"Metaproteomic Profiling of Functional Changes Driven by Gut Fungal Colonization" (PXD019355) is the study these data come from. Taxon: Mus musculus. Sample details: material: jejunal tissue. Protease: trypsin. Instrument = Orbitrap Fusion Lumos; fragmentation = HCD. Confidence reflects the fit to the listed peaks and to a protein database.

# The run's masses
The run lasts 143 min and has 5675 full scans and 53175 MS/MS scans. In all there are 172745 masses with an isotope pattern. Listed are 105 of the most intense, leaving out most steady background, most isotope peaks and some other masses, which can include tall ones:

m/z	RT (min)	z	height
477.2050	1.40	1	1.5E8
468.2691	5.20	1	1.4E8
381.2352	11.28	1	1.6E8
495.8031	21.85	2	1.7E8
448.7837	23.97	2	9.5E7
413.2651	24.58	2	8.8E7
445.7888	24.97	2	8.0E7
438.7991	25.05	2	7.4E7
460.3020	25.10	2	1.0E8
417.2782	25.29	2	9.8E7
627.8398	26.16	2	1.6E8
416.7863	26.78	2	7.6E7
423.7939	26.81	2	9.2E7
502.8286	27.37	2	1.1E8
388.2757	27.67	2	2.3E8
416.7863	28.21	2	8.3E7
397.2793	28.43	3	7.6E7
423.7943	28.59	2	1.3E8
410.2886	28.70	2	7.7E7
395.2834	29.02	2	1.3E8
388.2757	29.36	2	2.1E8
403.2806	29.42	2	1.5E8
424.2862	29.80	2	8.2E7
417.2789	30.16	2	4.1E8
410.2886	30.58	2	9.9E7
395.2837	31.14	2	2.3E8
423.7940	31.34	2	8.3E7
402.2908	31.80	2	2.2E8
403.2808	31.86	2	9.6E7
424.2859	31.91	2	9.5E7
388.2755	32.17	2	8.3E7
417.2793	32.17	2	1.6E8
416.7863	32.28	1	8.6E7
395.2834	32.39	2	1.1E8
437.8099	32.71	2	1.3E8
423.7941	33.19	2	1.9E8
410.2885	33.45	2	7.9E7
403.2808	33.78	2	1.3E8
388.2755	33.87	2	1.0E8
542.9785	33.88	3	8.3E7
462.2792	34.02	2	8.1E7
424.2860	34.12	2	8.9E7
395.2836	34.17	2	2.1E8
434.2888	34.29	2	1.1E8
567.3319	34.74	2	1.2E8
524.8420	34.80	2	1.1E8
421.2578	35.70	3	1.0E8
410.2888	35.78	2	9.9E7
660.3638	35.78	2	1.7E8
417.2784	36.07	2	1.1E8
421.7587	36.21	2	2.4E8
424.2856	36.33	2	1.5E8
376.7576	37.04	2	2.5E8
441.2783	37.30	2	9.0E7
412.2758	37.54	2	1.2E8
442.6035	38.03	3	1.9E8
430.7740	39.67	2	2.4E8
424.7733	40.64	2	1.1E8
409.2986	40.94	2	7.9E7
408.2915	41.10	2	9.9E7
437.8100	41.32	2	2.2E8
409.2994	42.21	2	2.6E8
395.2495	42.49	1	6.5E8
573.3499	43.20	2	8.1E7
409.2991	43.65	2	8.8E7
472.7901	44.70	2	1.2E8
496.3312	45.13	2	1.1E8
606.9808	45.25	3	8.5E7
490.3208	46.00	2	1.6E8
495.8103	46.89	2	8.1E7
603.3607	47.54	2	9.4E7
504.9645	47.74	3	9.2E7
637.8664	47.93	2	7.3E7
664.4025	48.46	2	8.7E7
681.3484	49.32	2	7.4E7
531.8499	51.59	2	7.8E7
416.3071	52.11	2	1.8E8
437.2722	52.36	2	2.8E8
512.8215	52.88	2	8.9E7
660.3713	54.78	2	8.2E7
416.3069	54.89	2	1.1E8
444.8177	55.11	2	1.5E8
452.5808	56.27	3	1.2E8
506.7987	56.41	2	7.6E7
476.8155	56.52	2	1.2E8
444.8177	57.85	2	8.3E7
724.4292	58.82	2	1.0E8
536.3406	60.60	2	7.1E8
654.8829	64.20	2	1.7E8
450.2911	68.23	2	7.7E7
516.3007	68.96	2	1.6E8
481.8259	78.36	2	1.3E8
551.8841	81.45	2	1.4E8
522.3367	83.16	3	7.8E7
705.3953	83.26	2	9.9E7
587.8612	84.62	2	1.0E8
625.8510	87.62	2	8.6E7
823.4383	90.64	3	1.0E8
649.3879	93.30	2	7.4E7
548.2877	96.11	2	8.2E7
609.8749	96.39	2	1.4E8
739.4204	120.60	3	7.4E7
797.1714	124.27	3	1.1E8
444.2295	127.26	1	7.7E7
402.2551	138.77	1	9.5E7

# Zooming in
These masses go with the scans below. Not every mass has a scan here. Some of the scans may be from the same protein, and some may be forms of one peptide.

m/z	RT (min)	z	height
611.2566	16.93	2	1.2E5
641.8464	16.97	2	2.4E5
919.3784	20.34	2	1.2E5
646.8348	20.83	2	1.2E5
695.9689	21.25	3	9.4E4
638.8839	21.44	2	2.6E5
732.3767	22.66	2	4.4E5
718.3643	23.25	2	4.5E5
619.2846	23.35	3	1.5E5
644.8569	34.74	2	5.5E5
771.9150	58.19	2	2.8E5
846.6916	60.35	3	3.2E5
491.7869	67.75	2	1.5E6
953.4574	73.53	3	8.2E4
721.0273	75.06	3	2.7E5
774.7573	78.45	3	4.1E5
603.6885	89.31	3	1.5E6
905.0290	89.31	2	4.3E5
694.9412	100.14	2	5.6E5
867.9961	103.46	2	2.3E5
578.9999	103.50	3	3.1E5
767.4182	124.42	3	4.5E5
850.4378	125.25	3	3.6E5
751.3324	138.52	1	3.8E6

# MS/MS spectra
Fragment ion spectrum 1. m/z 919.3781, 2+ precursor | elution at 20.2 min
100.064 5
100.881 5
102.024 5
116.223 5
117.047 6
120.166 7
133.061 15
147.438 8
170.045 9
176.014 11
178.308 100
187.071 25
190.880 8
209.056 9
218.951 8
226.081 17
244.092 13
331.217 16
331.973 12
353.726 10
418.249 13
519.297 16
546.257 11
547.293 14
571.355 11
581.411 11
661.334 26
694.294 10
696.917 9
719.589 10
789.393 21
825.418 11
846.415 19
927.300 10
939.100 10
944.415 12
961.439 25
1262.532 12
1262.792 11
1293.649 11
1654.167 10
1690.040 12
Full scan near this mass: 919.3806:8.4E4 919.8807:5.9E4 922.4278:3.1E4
Explained peaks: y1+ = 133.061 | b1+ = 331.217 | b2+ = 418.249 | b3+ = 547.293 | b4+ = 661.334 | b5+ = 789.393 | b6+ = 846.415 | b7+ = 961.439 | b10+ = 1262.532 | y2-H2O+ = 244.092 | b7-NH3+ = 944.415 | a3+ = 519.297
Sequences that fit:
- (+229.16)-TSENQGDEGDAGEGEN, confident

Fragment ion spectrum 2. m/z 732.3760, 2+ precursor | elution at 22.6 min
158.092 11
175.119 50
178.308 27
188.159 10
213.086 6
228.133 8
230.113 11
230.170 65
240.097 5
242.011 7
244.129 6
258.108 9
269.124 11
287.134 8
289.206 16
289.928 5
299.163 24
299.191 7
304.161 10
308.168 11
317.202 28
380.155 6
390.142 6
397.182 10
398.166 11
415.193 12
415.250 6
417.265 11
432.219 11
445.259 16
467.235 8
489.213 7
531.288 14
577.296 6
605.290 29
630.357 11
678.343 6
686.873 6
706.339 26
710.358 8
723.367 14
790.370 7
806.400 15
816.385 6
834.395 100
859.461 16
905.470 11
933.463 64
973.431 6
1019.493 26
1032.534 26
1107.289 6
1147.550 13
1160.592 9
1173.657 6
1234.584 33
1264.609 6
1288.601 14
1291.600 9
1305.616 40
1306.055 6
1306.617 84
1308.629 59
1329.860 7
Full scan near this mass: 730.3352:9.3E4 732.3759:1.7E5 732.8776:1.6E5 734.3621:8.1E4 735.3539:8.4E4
Explained peaks: y1+ = 175.119 | y2+ = 304.161 | y3+ = 432.219 | y4+ = 531.288 | y5+ = 630.357 | y7+ = 859.461 | y8+ = 1019.493 | y9+ = 1147.550 | b1+ = 317.202 | b2+ = 445.259 | b3+ = 605.290 | b4+ = 706.339 | b5+ = 834.395 | b6+ = 933.463 | b7+ = 1032.534 | b8+ = 1160.592 | y1-NH3+ = 158.092 | y2-NH3+ = 287.134 | y3-NH3+ = 415.193 | b5-H2O+ = 816.385 | a1+ = 289.206 | a2+ = 417.265 | a3+ = 577.296 | a4+ = 678.343 | a5+ = 806.400 | a6+ = 905.470 | precursor-H2O++ = 723.367 | internal-QV = 228.133 | internal-TQ = 230.113 | internal-QE-H2O = 240.097 | internal-QE = 258.108 | internal-QC(+57.02)T = 390.142 | internal-C(+57.02)TQV = 489.213 | cleaved tag = 230.170
Sequences that fit:
- (+229.16)-SQC(+57.02)TQVVQER, confident

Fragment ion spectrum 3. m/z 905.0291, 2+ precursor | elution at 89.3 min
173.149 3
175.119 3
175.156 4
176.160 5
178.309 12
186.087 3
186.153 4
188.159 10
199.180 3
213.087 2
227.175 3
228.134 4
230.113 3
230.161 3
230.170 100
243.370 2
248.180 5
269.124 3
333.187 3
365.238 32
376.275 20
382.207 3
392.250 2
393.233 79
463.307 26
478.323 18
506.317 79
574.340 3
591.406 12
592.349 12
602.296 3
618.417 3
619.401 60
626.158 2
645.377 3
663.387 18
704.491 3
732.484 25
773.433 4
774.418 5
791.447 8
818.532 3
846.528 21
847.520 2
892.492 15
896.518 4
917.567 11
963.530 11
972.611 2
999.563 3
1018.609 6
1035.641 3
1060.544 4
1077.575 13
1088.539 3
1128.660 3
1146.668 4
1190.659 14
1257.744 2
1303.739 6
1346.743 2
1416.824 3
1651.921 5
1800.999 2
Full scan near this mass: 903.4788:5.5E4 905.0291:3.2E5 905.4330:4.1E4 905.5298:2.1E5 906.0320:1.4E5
Explained peaks: y1+ = 376.275 | y2+ = 463.307 | y3+ = 592.349 | y4+ = 663.387 | y5+ = 791.447 | y6+ = 892.492 | y7+ = 963.530 | y8+ = 1077.575 | y9+ = 1190.659 | y10+ = 1303.739 | y11+ = 1416.824 | b1+ = 393.233 | b2+ = 506.317 | b3+ = 619.401 | b4+ = 732.484 | b5+ = 846.528 | b6+ = 917.567 | b7+ = 1018.609 | b8+ = 1146.668 | b10+ = 1346.743 | y3-H2O+ = 574.340 | y4-H2O+ = 645.377 | y5-H2O+ = 773.433 | y5-NH3+ = 774.418 | y8-NH3+ = 1060.544 | b8-H2O+ = 1128.660 | a1+ = 365.238 | a2+ = 478.323 | a3+ = 591.406 | a4+ = 704.491 | a5+ = 818.532 | precursor-NH3++ = 896.518 | internal-NA = 186.087 | internal-LI-CO = 199.180 | internal-LI = 227.175 | internal-LN = 228.134 | internal-TQ = 230.113 | cleaved tag = 230.170
Sequences that fit:
- (+229.16)-YLILNATQAESK(+229.16), confident

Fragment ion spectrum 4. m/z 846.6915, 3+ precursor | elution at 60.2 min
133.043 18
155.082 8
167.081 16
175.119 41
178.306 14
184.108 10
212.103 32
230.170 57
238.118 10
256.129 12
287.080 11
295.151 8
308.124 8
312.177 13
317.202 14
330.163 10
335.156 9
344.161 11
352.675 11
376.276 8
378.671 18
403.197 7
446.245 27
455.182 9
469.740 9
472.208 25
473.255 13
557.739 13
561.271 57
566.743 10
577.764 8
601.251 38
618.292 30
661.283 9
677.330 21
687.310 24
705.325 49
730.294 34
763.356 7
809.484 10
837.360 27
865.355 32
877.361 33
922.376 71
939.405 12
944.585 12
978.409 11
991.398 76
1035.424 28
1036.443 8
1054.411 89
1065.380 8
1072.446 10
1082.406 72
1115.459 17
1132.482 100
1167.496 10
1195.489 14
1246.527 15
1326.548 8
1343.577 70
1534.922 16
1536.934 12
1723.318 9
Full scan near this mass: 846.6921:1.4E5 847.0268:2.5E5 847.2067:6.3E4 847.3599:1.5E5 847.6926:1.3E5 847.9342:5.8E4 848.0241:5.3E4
Explained peaks: y1+ = 175.119 | y2+ = 312.177 | y3+ = 472.208 | y4+ = 601.251 | y5+ = 730.294 | y6+ = 877.361 | y7+ = 978.409 | y8+ = 1035.424 | y9+ = 1132.482 | y9++ = 566.743 | y10+ = 1246.527 | y11+ = 1343.577 | y14++ = 837.360 | b1+ = 317.202 | b2+ = 446.245 | b3+ = 561.271 | b4+ = 618.292 | b5+ = 705.325 | b6+ = 865.355 | b7+ = 922.376 | b8+ = 1082.406 | b9+ = 1195.489 | y2-NH3+ = 295.151 | y3-NH3+ = 455.182 | y9-NH3+ = 1115.459 | y9-H2O++ = 557.739 | y11-NH3+ = 1326.548 | b5-H2O+ = 687.310 | a5+ = 677.330 | a8+ = 1054.411 | a9+ = 1167.496 | internal-PG = 155.082 | internal-PN-CO = 184.108 | internal-PN = 212.103 | internal-PGT-H2O = 238.118 | internal-PGT = 256.129 | internal-PGTF = 403.197 | internal-PGTFEE = 661.283 | C(cam) immonium = 133.043 | cleaved tag = 230.170
Sequences that fit:
- (+229.16)-SEDGSC(+57.02)GC(+57.02)LPNPGTFEEC(+57.02)HR, confident

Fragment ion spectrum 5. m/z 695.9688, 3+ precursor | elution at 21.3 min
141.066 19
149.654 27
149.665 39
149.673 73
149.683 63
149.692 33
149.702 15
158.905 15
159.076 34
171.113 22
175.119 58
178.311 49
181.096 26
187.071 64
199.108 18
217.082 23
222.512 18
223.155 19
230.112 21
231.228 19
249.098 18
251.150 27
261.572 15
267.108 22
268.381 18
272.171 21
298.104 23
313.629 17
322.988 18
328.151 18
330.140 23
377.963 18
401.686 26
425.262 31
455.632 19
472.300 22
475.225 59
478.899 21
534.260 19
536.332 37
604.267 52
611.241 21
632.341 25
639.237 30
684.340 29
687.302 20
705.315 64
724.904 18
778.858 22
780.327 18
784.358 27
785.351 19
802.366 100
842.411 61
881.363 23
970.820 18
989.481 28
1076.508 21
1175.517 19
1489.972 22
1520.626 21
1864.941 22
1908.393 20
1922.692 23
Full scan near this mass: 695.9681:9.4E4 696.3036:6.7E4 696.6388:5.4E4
Explained peaks: y1+ = 175.119 | y5+ = 475.225 | y6+ = 604.267 | y7+ = 705.315 | y8+ = 802.366 | y8++ = 401.686 | b2+ = 187.071 | b6+ = 639.237 | b8+ = 881.363 | y3-NH3+ = 330.140 | y7-H2O+ = 687.302 | y8-H2O+ = 784.358 | a2+ = 159.076 | a3+ = 230.112 | a6+ = 611.241 | internal-PTE = 328.151
Sequences that fit:
- GEADEHLESSSAAPTEGAGDR, probable

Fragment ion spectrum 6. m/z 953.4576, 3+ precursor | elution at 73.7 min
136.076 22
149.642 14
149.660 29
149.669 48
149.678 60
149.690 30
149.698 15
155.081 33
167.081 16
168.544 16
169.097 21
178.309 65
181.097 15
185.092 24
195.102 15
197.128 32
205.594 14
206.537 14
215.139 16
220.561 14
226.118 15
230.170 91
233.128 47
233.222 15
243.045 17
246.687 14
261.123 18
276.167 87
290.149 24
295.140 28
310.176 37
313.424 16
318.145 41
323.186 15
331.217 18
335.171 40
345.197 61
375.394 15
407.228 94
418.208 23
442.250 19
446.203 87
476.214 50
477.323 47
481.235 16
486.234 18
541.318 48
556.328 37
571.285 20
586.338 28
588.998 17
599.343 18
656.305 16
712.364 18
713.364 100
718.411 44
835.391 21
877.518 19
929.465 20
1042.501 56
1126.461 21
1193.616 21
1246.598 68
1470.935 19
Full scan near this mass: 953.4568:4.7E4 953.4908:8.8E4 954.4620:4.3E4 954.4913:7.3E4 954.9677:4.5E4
Explained peaks: y2+ = 276.167 | y7+ = 835.391 | y11+ = 1246.598 | b1+ = 345.197 | b2+ = 442.250 | b3+ = 541.318 | b5+ = 713.364 | b8+ = 1042.501 | cleaved tag = 230.170
Sequences that fit:
- (+229.16)-DPVGDSQNVLENDPSINSQTQDTR, probable

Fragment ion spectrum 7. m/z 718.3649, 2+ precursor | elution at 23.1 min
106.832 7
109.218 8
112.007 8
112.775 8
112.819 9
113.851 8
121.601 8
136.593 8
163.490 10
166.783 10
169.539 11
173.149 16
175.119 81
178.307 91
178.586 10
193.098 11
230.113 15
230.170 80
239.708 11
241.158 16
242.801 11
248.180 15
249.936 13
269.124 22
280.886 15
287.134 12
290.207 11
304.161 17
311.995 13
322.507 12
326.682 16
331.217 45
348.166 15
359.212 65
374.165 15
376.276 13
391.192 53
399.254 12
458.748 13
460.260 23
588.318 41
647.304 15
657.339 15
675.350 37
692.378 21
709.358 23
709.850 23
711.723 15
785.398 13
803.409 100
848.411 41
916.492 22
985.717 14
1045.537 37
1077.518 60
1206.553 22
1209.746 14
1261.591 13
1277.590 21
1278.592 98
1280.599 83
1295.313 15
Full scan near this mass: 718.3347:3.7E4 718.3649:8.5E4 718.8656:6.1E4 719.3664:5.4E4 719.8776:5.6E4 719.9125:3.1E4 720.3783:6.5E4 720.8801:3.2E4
Explained peaks: y1+ = 175.119 | y2+ = 304.161 | y3+ = 391.192 | y7+ = 848.411 | y9+ = 1077.518 | b1+ = 359.212 | b2+ = 460.260 | b3+ = 588.318 | b4+ = 675.350 | b5+ = 803.409 | b6+ = 916.492 | b7+ = 1045.537 | y2-NH3+ = 287.134 | y3-NH3+ = 374.165 | b4-H2O+ = 657.339 | b5-H2O+ = 785.398 | a1+ = 331.217 | precursor-H2O++ = 709.358 | precursor-NH3++ = 709.850 | internal-TQ = 230.113 | cleaved tag = 230.170
Sequences that fit:
- (+229.16)-ETQSQLESER, confident

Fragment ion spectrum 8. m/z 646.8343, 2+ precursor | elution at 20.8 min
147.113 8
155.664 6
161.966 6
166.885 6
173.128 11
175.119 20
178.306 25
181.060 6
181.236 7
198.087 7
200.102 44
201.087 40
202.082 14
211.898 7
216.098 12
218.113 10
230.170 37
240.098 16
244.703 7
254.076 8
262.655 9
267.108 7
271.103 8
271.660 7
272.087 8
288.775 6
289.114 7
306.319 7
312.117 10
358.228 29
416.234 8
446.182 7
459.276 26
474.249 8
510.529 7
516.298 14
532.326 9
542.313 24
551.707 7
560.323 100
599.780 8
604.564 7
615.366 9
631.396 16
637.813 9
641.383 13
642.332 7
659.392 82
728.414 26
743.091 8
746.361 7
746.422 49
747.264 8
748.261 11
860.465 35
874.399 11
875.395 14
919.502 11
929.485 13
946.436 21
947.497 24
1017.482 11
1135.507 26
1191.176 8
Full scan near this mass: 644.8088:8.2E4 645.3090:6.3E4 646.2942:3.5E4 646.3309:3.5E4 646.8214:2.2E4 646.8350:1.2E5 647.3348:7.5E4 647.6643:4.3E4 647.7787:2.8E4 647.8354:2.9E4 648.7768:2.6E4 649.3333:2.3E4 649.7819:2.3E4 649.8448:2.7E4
Explained peaks: y2+ = 218.113 | b1+ = 358.228 | b2+ = 459.276 | b3+ = 560.323 | b4+ = 659.392 | b5+ = 746.422 | b6+ = 860.465 | b7+ = 947.497 | y2-H2O+ = 200.102 | y2-NH3+ = 201.087 | b3-H2O+ = 542.313 | b4-H2O+ = 641.383 | b5-H2O+ = 728.414 | b7-H2O+ = 929.485 | a3+ = 532.326 | a4+ = 631.396 | a7+ = 919.502 | internal-SQ-H2O = 198.087 | internal-SN = 202.082 | internal-SQ = 216.098 | internal-SNS-H2O = 271.103 | internal-SNS = 289.114 | cleaved tag = 230.170
Sequences that fit:
- (+229.16)-QTTVSNSQQA, confident

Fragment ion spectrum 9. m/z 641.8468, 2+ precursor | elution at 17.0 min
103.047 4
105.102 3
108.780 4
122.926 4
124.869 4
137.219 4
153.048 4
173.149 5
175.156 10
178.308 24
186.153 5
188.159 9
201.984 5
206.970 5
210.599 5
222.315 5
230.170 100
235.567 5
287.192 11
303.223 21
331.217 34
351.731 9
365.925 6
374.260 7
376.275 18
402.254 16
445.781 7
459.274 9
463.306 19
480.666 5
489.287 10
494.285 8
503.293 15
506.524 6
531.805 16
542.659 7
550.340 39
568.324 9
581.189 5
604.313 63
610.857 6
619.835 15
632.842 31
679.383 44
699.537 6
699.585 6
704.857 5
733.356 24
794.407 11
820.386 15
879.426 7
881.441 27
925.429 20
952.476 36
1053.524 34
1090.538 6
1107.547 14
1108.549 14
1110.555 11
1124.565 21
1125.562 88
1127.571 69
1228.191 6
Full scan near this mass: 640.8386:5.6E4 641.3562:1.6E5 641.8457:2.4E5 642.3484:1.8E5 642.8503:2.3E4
Explained peaks: y1+ = 376.275 | y2+ = 463.306 | y3+ = 550.340 | y4+ = 679.383 | y5+ = 794.407 | y6+ = 881.441 | y7+ = 952.476 | b1+ = 331.217 | b2+ = 402.254 | b3+ = 489.287 | b4+ = 604.313 | b5+ = 733.356 | b6+ = 820.386 | a1+ = 303.223 | a2+ = 374.260 | precursor-H2O++ = 632.842 | cleaved tag = 230.170
Sequences that fit:
- (+229.16)-TASDESSK(+229.16), confident

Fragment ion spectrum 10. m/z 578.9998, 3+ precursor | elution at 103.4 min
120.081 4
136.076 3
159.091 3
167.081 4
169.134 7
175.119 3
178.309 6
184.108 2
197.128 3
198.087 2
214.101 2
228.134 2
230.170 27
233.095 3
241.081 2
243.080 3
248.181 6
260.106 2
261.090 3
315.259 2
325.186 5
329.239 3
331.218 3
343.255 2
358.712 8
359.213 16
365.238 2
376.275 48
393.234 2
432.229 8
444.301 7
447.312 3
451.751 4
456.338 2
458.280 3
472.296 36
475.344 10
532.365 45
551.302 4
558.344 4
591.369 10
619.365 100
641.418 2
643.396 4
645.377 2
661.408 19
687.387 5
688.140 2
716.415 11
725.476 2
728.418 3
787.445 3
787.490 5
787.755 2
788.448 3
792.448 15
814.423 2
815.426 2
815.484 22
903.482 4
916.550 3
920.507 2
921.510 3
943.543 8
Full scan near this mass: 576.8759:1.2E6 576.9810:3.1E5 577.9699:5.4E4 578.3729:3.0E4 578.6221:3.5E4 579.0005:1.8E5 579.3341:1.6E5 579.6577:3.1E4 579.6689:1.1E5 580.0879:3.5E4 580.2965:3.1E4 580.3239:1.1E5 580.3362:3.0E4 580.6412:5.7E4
Explained peaks: y1+ = 376.275 | y2+ = 475.344 | y3+ = 532.365 | y4+ = 661.408 | y5+ = 792.448 | y6+ = 920.507 | b1+ = 359.213 | b2+ = 472.296 | b3+ = 619.365 | b4+ = 716.415 | b5+ = 815.484 | b6+ = 943.543 | y4-H2O+ = 643.396 | y6-NH3+ = 903.482 | y6-H2O++ = 451.751 | a1+ = 331.218 | a2+ = 444.301 | a3+ = 591.369 | a5+ = 787.490 | internal-PV-CO = 169.134 | internal-PV = 197.128 | internal-VQ = 228.134 | internal-ME-CO = 233.095 | internal-ME-H2O = 243.080 | internal-QM = 260.106 | internal-ME = 261.090 | internal-PVQ = 325.186 | F immonium = 120.081 | cleaved tag = 230.170
Sequences that fit:
- (+229.16)-ELFPVQMEGVK(+229.16), confident

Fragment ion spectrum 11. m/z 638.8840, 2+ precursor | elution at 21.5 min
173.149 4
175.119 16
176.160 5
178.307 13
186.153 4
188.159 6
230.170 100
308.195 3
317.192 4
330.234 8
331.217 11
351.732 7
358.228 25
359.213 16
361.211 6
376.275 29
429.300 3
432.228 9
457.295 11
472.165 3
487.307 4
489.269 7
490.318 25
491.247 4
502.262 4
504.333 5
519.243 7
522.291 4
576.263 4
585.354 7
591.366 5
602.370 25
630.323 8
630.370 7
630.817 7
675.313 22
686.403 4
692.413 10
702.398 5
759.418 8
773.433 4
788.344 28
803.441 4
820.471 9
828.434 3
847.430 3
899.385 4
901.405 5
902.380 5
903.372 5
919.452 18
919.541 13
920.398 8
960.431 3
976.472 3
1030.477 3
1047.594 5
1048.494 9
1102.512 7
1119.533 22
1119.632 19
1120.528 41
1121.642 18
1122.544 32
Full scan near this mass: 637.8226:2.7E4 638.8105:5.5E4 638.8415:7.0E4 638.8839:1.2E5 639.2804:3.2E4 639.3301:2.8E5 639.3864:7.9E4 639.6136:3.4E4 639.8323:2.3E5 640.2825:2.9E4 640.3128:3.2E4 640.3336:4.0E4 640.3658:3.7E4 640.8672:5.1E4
Explained peaks: y1+ = 376.275 | y2+ = 504.333 | y3+ = 591.366 | y4+ = 692.413 | y5+ = 820.471 | y6+ = 919.541 | b1+ = 358.228 | b2+ = 457.295 | b3+ = 585.354 | b4+ = 686.403 | b5+ = 773.433 | y2-NH3+ = 487.307 | y5-NH3+ = 803.441 | a1+ = 330.234 | a2+ = 429.300 | precursor-NH3++ = 630.370 | cleaved tag = 230.170
Sequences that fit:
- (+229.16)-QVQTSQK(+229.16), confident
Likely co-fragmented peptide: (+229.16)-EC(+57.02)GPDNK(+229.16) (2+, m/z 639.33): y2+ = 490.318 | b2+ = 519.243 | b3+ = 576.263 | y4+ = 702.398 | y5+ = 759.418 | b5+ = 788.344 | b6+ = 902.380 | y6+ = 919.452

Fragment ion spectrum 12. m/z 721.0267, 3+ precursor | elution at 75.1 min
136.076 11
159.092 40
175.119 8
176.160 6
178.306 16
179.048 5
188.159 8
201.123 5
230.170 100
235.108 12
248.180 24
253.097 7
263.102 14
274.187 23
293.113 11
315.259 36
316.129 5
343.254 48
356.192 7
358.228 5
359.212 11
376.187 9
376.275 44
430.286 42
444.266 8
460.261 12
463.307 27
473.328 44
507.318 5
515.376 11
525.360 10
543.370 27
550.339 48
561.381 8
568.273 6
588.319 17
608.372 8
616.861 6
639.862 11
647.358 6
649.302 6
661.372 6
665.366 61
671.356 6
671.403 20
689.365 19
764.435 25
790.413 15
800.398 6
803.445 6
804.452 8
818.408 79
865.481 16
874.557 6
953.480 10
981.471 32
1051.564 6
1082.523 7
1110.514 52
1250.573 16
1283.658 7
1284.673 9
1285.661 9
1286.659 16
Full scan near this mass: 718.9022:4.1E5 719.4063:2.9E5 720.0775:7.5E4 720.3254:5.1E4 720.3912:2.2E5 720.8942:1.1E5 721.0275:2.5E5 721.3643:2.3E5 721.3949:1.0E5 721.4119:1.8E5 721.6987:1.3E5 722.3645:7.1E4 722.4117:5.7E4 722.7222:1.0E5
Explained peaks: y1+ = 376.275 | y2+ = 463.307 | y3+ = 550.339 | y4+ = 665.366 | y5+ = 764.435 | y6+ = 865.481 | y7+ = 1051.564 | b1+ = 359.212 | b2+ = 460.261 | b3+ = 588.319 | b4+ = 689.365 | b5+ = 818.408 | b6+ = 981.471 | b7+ = 1110.514 | y4-H2O+ = 647.358 | b4-H2O+ = 671.356 | b5-H2O+ = 800.398 | a4+ = 661.372 | a5+ = 790.413 | a6+ = 953.480 | a7+ = 1082.523 | internal-TV = 201.123 | internal-EY = 293.113 | internal-EW = 316.129 | Y immonium = 136.076 | W immonium = 159.092 | cleaved tag = 230.170
Sequences that fit:
- (+229.16)-ETQTEYEWTVDSSK(+229.16), confident

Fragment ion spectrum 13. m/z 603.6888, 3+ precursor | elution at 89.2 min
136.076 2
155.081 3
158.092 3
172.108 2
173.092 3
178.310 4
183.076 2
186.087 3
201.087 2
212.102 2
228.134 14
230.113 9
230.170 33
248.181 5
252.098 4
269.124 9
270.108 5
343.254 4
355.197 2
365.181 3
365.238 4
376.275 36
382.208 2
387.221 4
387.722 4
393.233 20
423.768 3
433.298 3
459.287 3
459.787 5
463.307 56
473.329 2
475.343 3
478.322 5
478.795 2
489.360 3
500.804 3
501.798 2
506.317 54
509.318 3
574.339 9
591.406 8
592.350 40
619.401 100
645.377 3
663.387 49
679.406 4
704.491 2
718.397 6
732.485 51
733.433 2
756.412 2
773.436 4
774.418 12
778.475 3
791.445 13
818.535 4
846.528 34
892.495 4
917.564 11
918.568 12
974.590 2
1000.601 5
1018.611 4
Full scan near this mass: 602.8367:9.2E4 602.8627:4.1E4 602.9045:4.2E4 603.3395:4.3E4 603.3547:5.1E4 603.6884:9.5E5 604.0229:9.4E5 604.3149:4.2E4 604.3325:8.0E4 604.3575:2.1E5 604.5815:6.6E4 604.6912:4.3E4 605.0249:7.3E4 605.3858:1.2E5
The same neutral mass as scan 3, at another charge and at about the same time. Shared peaks include that scan's b6+, b7+, y1+, y2+, y3+, y4+, y5+ and y6+.
Explained peaks: y1+ = 376.275 | y2+ = 463.307 | y3+ = 592.350 | y4+ = 663.387 | y5+ = 791.445 | y6+ = 892.495 | b1+ = 393.233 | b2+ = 506.317 | b3+ = 619.401 | b4+ = 732.485 | b5+ = 846.528 | b6+ = 917.564 | b7+ = 1018.611 | y3-H2O+ = 574.339 | y4-H2O+ = 645.377 | y5-H2O+ = 773.436 | y5-NH3+ = 774.418 | y5-H2O++ = 387.221 | b7-H2O+ = 1000.601 | a1+ = 365.238 | a2+ = 478.322 | a3+ = 591.406 | a4+ = 704.491 | a5+ = 818.535 | internal-AT-H2O = 155.081 | internal-NA-CO = 158.092 | internal-AT = 173.092 | internal-AE-H2O = 183.076 | internal-NA = 186.087 | internal-AE = 201.087 | internal-TQ-H2O = 212.102 | internal-LN = 228.134 | internal-TQ = 230.113 | Y immonium = 136.076 | cleaved tag = 230.170 | b6+ 13C = 918.568
Sequences that fit:
- (+229.16)-YLILNATQAESK(+229.16), confident

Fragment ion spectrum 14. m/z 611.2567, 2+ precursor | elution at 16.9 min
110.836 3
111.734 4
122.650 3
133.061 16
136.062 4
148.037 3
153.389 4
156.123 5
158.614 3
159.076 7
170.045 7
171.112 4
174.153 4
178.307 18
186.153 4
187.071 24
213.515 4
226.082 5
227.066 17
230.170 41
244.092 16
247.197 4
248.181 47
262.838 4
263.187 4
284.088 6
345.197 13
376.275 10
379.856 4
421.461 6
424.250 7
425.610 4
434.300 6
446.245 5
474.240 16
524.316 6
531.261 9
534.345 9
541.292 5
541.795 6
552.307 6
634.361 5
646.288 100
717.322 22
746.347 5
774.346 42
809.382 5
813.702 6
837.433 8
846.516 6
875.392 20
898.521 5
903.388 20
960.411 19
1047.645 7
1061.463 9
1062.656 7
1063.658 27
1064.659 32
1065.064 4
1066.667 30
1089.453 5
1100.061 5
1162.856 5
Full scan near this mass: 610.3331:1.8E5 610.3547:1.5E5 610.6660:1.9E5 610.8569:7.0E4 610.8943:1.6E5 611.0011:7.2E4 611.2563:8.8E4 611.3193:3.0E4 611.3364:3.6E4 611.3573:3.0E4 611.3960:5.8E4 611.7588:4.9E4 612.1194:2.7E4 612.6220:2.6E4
Against scan 1, the neutral mass is about 616.24 Da lighter. The peaks in common include that scan's y1+. Shifted by that mass: scan 1's b7+ to 345.197 (b1+ here), b10+ to 646.288 (b4+ here).
Explained peaks: y1+ = 133.061 | b1+ = 345.197 | b2+ = 474.240 | b3+ = 531.261 | b4+ = 646.288 | b5+ = 717.322 | b6+ = 774.346 | b7+ = 903.388 | b8+ = 960.411 | b9+ = 1089.453 | y2-H2O+ = 244.092 | a2+ = 446.245 | a6+ = 746.347 | a7+ = 875.392 | a9+ = 1061.463 | cleaved tag = 230.170
Sequences that fit:
- (+229.16)-DEGDAGEGEN, confident

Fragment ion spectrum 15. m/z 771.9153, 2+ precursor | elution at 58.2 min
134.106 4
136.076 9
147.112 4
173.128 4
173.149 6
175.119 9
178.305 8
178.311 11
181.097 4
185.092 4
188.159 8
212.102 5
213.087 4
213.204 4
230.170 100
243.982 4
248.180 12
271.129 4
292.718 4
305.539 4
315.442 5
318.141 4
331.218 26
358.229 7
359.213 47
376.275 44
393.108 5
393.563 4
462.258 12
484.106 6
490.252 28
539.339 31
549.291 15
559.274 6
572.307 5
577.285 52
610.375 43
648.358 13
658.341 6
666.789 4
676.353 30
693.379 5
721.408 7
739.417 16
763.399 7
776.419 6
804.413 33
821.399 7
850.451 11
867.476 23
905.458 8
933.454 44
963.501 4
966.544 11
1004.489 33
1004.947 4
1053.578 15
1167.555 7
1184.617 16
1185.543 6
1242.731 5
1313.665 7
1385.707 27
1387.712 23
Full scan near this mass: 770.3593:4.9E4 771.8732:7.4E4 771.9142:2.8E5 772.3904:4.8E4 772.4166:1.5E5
Explained peaks: y1+ = 376.275 | y2+ = 539.339 | y3+ = 610.375 | y4+ = 739.417 | y5+ = 867.476 | y6+ = 966.544 | y7+ = 1053.578 | y8+ = 1184.617 | b1+ = 359.213 | b2+ = 490.252 | b3+ = 577.285 | b4+ = 676.353 | b5+ = 804.413 | b6+ = 933.454 | b7+ = 1004.489 | b8+ = 1167.555 | y4-H2O+ = 721.408 | y5-NH3+ = 850.451 | b3-H2O+ = 559.274 | b4-H2O+ = 658.341 | a1+ = 331.218 | a2+ = 462.258 | a3+ = 549.291 | a4+ = 648.358 | a5+ = 776.419 | a6+ = 905.458 | precursor-NH3++ = 763.399 | Y immonium = 136.076 | cleaved tag = 230.170
Sequences that fit:
- (+229.16)-EMSVQEAYK(+229.16), confident

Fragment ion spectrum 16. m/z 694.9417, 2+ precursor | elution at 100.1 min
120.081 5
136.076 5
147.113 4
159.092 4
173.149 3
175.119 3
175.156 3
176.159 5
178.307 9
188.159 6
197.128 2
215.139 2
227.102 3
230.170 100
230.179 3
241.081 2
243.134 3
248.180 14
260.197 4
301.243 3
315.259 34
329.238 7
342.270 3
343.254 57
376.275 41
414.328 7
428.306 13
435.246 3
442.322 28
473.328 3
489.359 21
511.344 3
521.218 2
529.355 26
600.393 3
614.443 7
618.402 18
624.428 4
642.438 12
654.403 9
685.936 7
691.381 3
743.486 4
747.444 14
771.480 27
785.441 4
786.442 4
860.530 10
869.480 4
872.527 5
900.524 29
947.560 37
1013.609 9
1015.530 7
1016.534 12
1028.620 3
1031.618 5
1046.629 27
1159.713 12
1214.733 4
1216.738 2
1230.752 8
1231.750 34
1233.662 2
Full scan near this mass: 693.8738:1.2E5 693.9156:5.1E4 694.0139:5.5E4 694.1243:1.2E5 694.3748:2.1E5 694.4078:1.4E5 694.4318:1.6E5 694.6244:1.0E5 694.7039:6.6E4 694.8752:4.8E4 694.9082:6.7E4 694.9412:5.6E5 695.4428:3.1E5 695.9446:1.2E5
Explained peaks: y1+ = 376.275 | y2+ = 489.359 | y3+ = 618.402 | y4+ = 747.444 | y5+ = 860.530 | y6+ = 947.560 | y7+ = 1046.629 | b1+ = 343.254 | b2+ = 442.322 | b3+ = 529.355 | b4+ = 642.438 | b5+ = 771.480 | b6+ = 900.524 | b7+ = 1013.609 | y3-H2O+ = 600.393 | y7-H2O+ = 1028.620 | b3-H2O+ = 511.344 | b4-H2O+ = 624.428 | a1+ = 315.259 | a2+ = 414.328 | a4+ = 614.443 | a5+ = 743.486 | a6+ = 872.527 | precursor-H2O++ = 685.936 | internal-LE-CO = 215.139 | internal-LE = 243.134 | cleaved tag = 230.170
Sequences that fit:
- (+229.16)-LVSLEELK(+229.16), confident

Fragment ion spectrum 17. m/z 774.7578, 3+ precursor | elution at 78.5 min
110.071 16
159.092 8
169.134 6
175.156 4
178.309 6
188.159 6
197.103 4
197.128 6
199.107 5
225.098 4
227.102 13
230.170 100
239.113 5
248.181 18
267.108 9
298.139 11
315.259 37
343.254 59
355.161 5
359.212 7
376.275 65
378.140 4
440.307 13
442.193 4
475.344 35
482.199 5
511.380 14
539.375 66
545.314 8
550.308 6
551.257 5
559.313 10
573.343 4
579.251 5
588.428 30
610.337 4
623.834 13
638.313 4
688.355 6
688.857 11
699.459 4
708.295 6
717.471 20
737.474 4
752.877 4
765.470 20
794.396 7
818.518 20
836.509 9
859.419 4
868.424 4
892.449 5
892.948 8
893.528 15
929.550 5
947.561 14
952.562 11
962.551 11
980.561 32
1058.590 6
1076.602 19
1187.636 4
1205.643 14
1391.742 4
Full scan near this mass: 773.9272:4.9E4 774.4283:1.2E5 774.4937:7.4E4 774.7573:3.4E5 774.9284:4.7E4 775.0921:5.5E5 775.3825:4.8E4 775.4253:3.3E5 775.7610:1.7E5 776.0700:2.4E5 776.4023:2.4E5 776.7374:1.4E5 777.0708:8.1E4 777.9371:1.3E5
Explained peaks: y1+ = 376.275 | y2+ = 475.344 | y3+ = 588.428 | y4+ = 717.471 | y5+ = 818.518 | y6+ = 947.561 | y7+ = 1076.602 | y8+ = 1205.643 | y14++ = 892.449 | b1+ = 343.254 | b2+ = 440.307 | b3+ = 539.375 | b5+ = 765.470 | b6+ = 836.509 | b7+ = 893.528 | b8+ = 980.561 | b9++ = 559.313 | b10++ = 623.834 | b11++ = 688.355 | b12++ = 752.877 | y4-H2O+ = 699.459 | y6-H2O+ = 929.550 | y7-H2O+ = 1058.590 | y8-H2O+ = 1187.636 | b8-H2O+ = 962.551 | b9-H2O++ = 550.308 | b13-H2O++ = 794.396 | a1+ = 315.259 | a3+ = 511.380 | a5+ = 737.474 | a8+ = 952.562 | internal-PV-CO = 169.134 | internal-SH-CO = 197.103 | internal-PV = 197.128 | internal-PE-CO = 199.107 | internal-SH = 225.098 | internal-PE = 227.102 | internal-HE-CO = 239.113 | internal-HE = 267.108 | internal-PEA = 298.139 | internal-PEAG = 355.161 | internal-PEAGS = 442.193 | internal-PEAGSH = 579.251 | H immonium = 110.071 | cleaved tag = 230.170 | y14++ 13C = 892.948
Sequences that fit:
- (+229.16)-LPVPEAGSHEEETELVK(+229.16), confident

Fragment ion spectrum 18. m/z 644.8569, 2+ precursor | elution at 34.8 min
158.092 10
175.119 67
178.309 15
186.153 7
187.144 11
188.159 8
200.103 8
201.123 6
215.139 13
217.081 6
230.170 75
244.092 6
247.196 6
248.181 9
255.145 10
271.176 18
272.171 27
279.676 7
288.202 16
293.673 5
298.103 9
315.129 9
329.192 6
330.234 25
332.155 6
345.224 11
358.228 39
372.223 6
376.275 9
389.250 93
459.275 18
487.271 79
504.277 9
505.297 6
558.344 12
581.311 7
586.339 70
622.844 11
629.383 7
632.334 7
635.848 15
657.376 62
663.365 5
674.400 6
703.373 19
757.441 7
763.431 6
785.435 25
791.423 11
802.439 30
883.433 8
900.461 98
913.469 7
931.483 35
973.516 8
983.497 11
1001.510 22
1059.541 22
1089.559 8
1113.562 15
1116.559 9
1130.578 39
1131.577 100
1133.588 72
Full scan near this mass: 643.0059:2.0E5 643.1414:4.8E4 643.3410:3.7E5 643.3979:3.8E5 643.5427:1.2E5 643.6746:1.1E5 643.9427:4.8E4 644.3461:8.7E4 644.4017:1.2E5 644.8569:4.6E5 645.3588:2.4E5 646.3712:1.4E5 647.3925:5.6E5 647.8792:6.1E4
Explained peaks: y1+ = 175.119 | y2+ = 288.202 | y3+ = 389.250 | y4+ = 504.277 | y5+ = 632.334 | y6+ = 703.373 | y7+ = 802.439 | y8+ = 931.483 | b1+ = 358.228 | b2+ = 487.271 | b3+ = 586.339 | b4+ = 657.376 | b5+ = 785.435 | b6+ = 900.461 | b7+ = 1001.510 | y1-NH3+ = 158.092 | y2-NH3+ = 271.176 | y3-NH3+ = 372.223 | y8-H2O+ = 913.469 | b6-NH3+ = 883.433 | b7-H2O+ = 983.497 | a1+ = 330.234 | a2+ = 459.275 | a3+ = 558.344 | a4+ = 629.383 | a5+ = 757.441 | a7+ = 973.516 | precursor-H2O++ = 635.848 | internal-TL-CO = 187.144 | internal-AQ = 200.103 | internal-TL = 215.139 | internal-DT = 217.081 | internal-QD = 244.092 | internal-AQD = 315.129 | cleaved tag = 230.170
Sequences that fit:
- (+229.16)-QEVAQDTLR, confident

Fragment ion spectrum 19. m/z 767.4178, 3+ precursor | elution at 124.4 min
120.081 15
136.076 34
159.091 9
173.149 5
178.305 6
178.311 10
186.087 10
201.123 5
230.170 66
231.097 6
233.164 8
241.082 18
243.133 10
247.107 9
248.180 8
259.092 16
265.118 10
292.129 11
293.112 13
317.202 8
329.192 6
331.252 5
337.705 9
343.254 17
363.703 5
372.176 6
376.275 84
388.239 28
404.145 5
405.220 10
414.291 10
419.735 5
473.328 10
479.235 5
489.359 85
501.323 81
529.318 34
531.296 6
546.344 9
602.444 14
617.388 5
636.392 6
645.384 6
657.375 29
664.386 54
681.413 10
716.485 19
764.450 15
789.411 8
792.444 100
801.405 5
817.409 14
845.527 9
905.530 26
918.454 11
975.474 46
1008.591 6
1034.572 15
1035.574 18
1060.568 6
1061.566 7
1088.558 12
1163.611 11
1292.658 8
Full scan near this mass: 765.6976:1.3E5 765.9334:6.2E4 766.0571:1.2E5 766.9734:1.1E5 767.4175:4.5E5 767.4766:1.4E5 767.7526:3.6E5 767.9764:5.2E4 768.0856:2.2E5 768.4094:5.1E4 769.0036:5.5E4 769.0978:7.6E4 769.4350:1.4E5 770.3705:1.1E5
Explained peaks: y1+ = 376.275 | y2+ = 489.359 | y3+ = 602.444 | y4+ = 716.485 | y5+ = 845.527 | y6+ = 1008.591 | b1+ = 317.202 | b2+ = 388.239 | b3+ = 501.323 | b4+ = 664.386 | b5+ = 792.444 | b6+ = 905.530 | b7+ = 1034.572 | b8+ = 1163.611 | b9+ = 1292.658 | a3+ = 473.328 | a4+ = 636.392 | a5+ = 764.450 | internal-EE-CO = 231.097 | internal-EE-H2O = 241.082 | internal-LE = 243.133 | internal-EE = 259.092 | internal-EY-CO = 265.118 | internal-YQ = 292.129 | internal-EY = 293.112 | internal-LEE = 372.176 | Y immonium = 136.076 | cleaved tag = 230.170 | b7+ 13C = 1035.574
Sequences that fit:
- (+229.16)-SAIYQLEEEYENLLK(+229.16), confident

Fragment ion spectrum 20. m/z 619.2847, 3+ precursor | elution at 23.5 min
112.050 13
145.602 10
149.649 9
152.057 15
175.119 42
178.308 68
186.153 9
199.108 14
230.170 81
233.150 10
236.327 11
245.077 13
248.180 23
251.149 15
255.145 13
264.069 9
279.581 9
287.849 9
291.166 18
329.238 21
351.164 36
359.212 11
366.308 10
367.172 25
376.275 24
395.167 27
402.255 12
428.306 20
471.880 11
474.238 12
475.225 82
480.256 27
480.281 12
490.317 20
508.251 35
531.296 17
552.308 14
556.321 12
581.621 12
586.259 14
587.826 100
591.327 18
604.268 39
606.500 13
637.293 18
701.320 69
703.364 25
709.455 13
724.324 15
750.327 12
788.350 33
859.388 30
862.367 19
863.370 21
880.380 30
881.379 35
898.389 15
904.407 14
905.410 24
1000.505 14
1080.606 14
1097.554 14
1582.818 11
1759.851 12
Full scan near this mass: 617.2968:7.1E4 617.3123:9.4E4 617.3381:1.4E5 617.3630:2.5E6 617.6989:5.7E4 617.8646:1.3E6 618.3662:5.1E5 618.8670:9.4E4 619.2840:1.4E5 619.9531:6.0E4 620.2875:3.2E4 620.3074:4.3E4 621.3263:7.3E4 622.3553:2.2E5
Explained peaks: y1+ = 175.119 | y5+ = 475.225 | y6+ = 604.268 | y7+ = 701.320 | y7++ = 351.164 | y8+ = 788.350 | y9+ = 859.388 | b4+ = 395.167 | b5+ = 508.251 | b6+ = 637.293 | b7+ = 724.324 | b9+ = 898.389 | y6-H2O+ = 586.259 | b9-H2O+ = 880.380 | a4+ = 367.172 | a5+ = 480.256
Sequences that fit:
- ADAHLESSSVASPEGAGDR, confident

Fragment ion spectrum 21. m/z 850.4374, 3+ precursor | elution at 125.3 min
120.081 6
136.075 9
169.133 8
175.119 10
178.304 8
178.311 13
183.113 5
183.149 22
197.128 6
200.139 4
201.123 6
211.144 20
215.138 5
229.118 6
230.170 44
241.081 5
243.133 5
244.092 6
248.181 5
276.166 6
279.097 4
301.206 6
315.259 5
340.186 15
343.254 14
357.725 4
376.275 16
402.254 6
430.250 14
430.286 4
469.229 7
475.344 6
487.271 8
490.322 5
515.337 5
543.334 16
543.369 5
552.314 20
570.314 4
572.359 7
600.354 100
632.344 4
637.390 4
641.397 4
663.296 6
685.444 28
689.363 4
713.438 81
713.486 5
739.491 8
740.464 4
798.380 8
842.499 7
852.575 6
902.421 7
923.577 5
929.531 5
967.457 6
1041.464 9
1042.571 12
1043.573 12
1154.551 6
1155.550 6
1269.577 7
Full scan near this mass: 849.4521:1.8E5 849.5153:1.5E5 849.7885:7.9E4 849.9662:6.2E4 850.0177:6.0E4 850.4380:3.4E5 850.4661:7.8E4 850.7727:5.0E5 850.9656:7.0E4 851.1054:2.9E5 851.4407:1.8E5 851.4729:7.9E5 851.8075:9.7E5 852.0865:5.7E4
Explained peaks: y1+ = 175.119 | y2+ = 276.166 | y4+ = 552.314 | y6+ = 798.380 | y8+ = 1041.464 | y9+ = 1154.551 | y10+ = 1269.577 | b1+ = 301.206 | b2+ = 430.250 | b3+ = 543.334 | b4+ = 600.354 | b5+ = 713.438 | b7+ = 923.577 | a2+ = 402.254 | a3+ = 515.337 | a4+ = 572.359 | a5+ = 685.444 | internal-IP-CO = 183.149 | internal-LT-H2O = 197.128 | internal-EV-CO = 201.123 | internal-IP = 211.144 | internal-LT = 215.138 | internal-EV = 229.118 | internal-EL = 243.133 | internal-NE = 244.092 | internal-DY = 279.097 | internal-PLE = 340.186 | internal-PLEE = 469.229 | Y immonium = 136.075 | cleaved tag = 230.170 | y9+ 13C = 1155.550
Sequences that fit:
- (+229.16)-AELGIPLEEVDLNEMDYLTR, confident

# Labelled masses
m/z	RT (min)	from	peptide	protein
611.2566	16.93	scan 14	(+229.16)-DEGDAGEGEN	Ywhab
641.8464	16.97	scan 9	(+229.16)-TASDESSK(+229.16)	Dsp
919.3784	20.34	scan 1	(+229.16)-TSENQGDEGDAGEGEN	Ywhab
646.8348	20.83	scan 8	(+229.16)-QTTVSNSQQA	Ywhab
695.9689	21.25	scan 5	GEADEHLESSSAAPTEGAGDR	Tor1aip2
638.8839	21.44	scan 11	(+229.16)-QVQTSQK(+229.16)	Dsp
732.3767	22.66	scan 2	(+229.16)-SQC(+57.02)TQVVQER	Dsp
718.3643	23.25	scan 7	(+229.16)-ETQSQLESER	Dsp
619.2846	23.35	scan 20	ADAHLESSSVASPEGAGDR	Tor1aip2
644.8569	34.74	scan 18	(+229.16)-QEVAQDTLR	Tor1aip2
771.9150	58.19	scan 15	(+229.16)-EMSVQEAYK(+229.16)	Dsp
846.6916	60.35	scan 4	(+229.16)-SEDGSC(+57.02)GC(+57.02)LPNPGTFEEC(+57.02)HR	Tomm40
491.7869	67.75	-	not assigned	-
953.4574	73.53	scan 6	(+229.16)-DPVGDSQNVLENDPSINSQTQDTR	Tor1aip2
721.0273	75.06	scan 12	(+229.16)-ETQTEYEWTVDSSK(+229.16)	Dsp
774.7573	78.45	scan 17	(+229.16)-LPVPEAGSHEEETELVK(+229.16)	Tor1aip2
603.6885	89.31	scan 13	(+229.16)-YLILNATQAESK(+229.16)	Ywhab
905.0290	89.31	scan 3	(+229.16)-YLILNATQAESK(+229.16)	Ywhab
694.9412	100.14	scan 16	(+229.16)-LVSLEELK(+229.16)	Dsp
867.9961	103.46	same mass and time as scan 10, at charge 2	(+229.16)-ELFPVQMEGVK(+229.16)	Tomm40
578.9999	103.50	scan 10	(+229.16)-ELFPVQMEGVK(+229.16)	Tomm40
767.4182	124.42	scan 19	(+229.16)-SAIYQLEEEYENLLK(+229.16)	Dsp
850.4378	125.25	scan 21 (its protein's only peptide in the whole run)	(+229.16)-AELGIPLEEVDLNEMDYLTR	Idi1 (rests on one peptide)
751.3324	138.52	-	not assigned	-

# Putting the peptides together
- Scans 1, 3, 8, 13 and 14: 4 peptides of 14-3-3 protein beta/alpha (Ywhab, Q9CQV8). These scans cover residues 106-117, 141-150 and 231-246 of its 246 residues.
- Scans 2, 7, 9, 11, 12, 15, 16 and 19: 8 peptides of Desmoplakin (Dsp, E9Q557). These scans cover residues 258-272, 1088-1095, 1595-1602, 1815-1824, 1935-1944, 1964-1977, 2464-2470 and 2488-2496 of its 2883 residues.
- Scans 4 and 10: 2 peptides of Mitochondrial import receptor subunit TOM40 homolog (Tomm40, Q9QYA2). These scans cover residues 69-88 and 92-102 of its 361 residues.
- Scans 5, 6, 17, 18 and 20: 5 peptides of Torsin-1A-interacting protein 2 (Tor1aip2, Q8BYU6). These scans cover residues 19-42, 139-178, 213-229 and 232-240 of its 502 residues.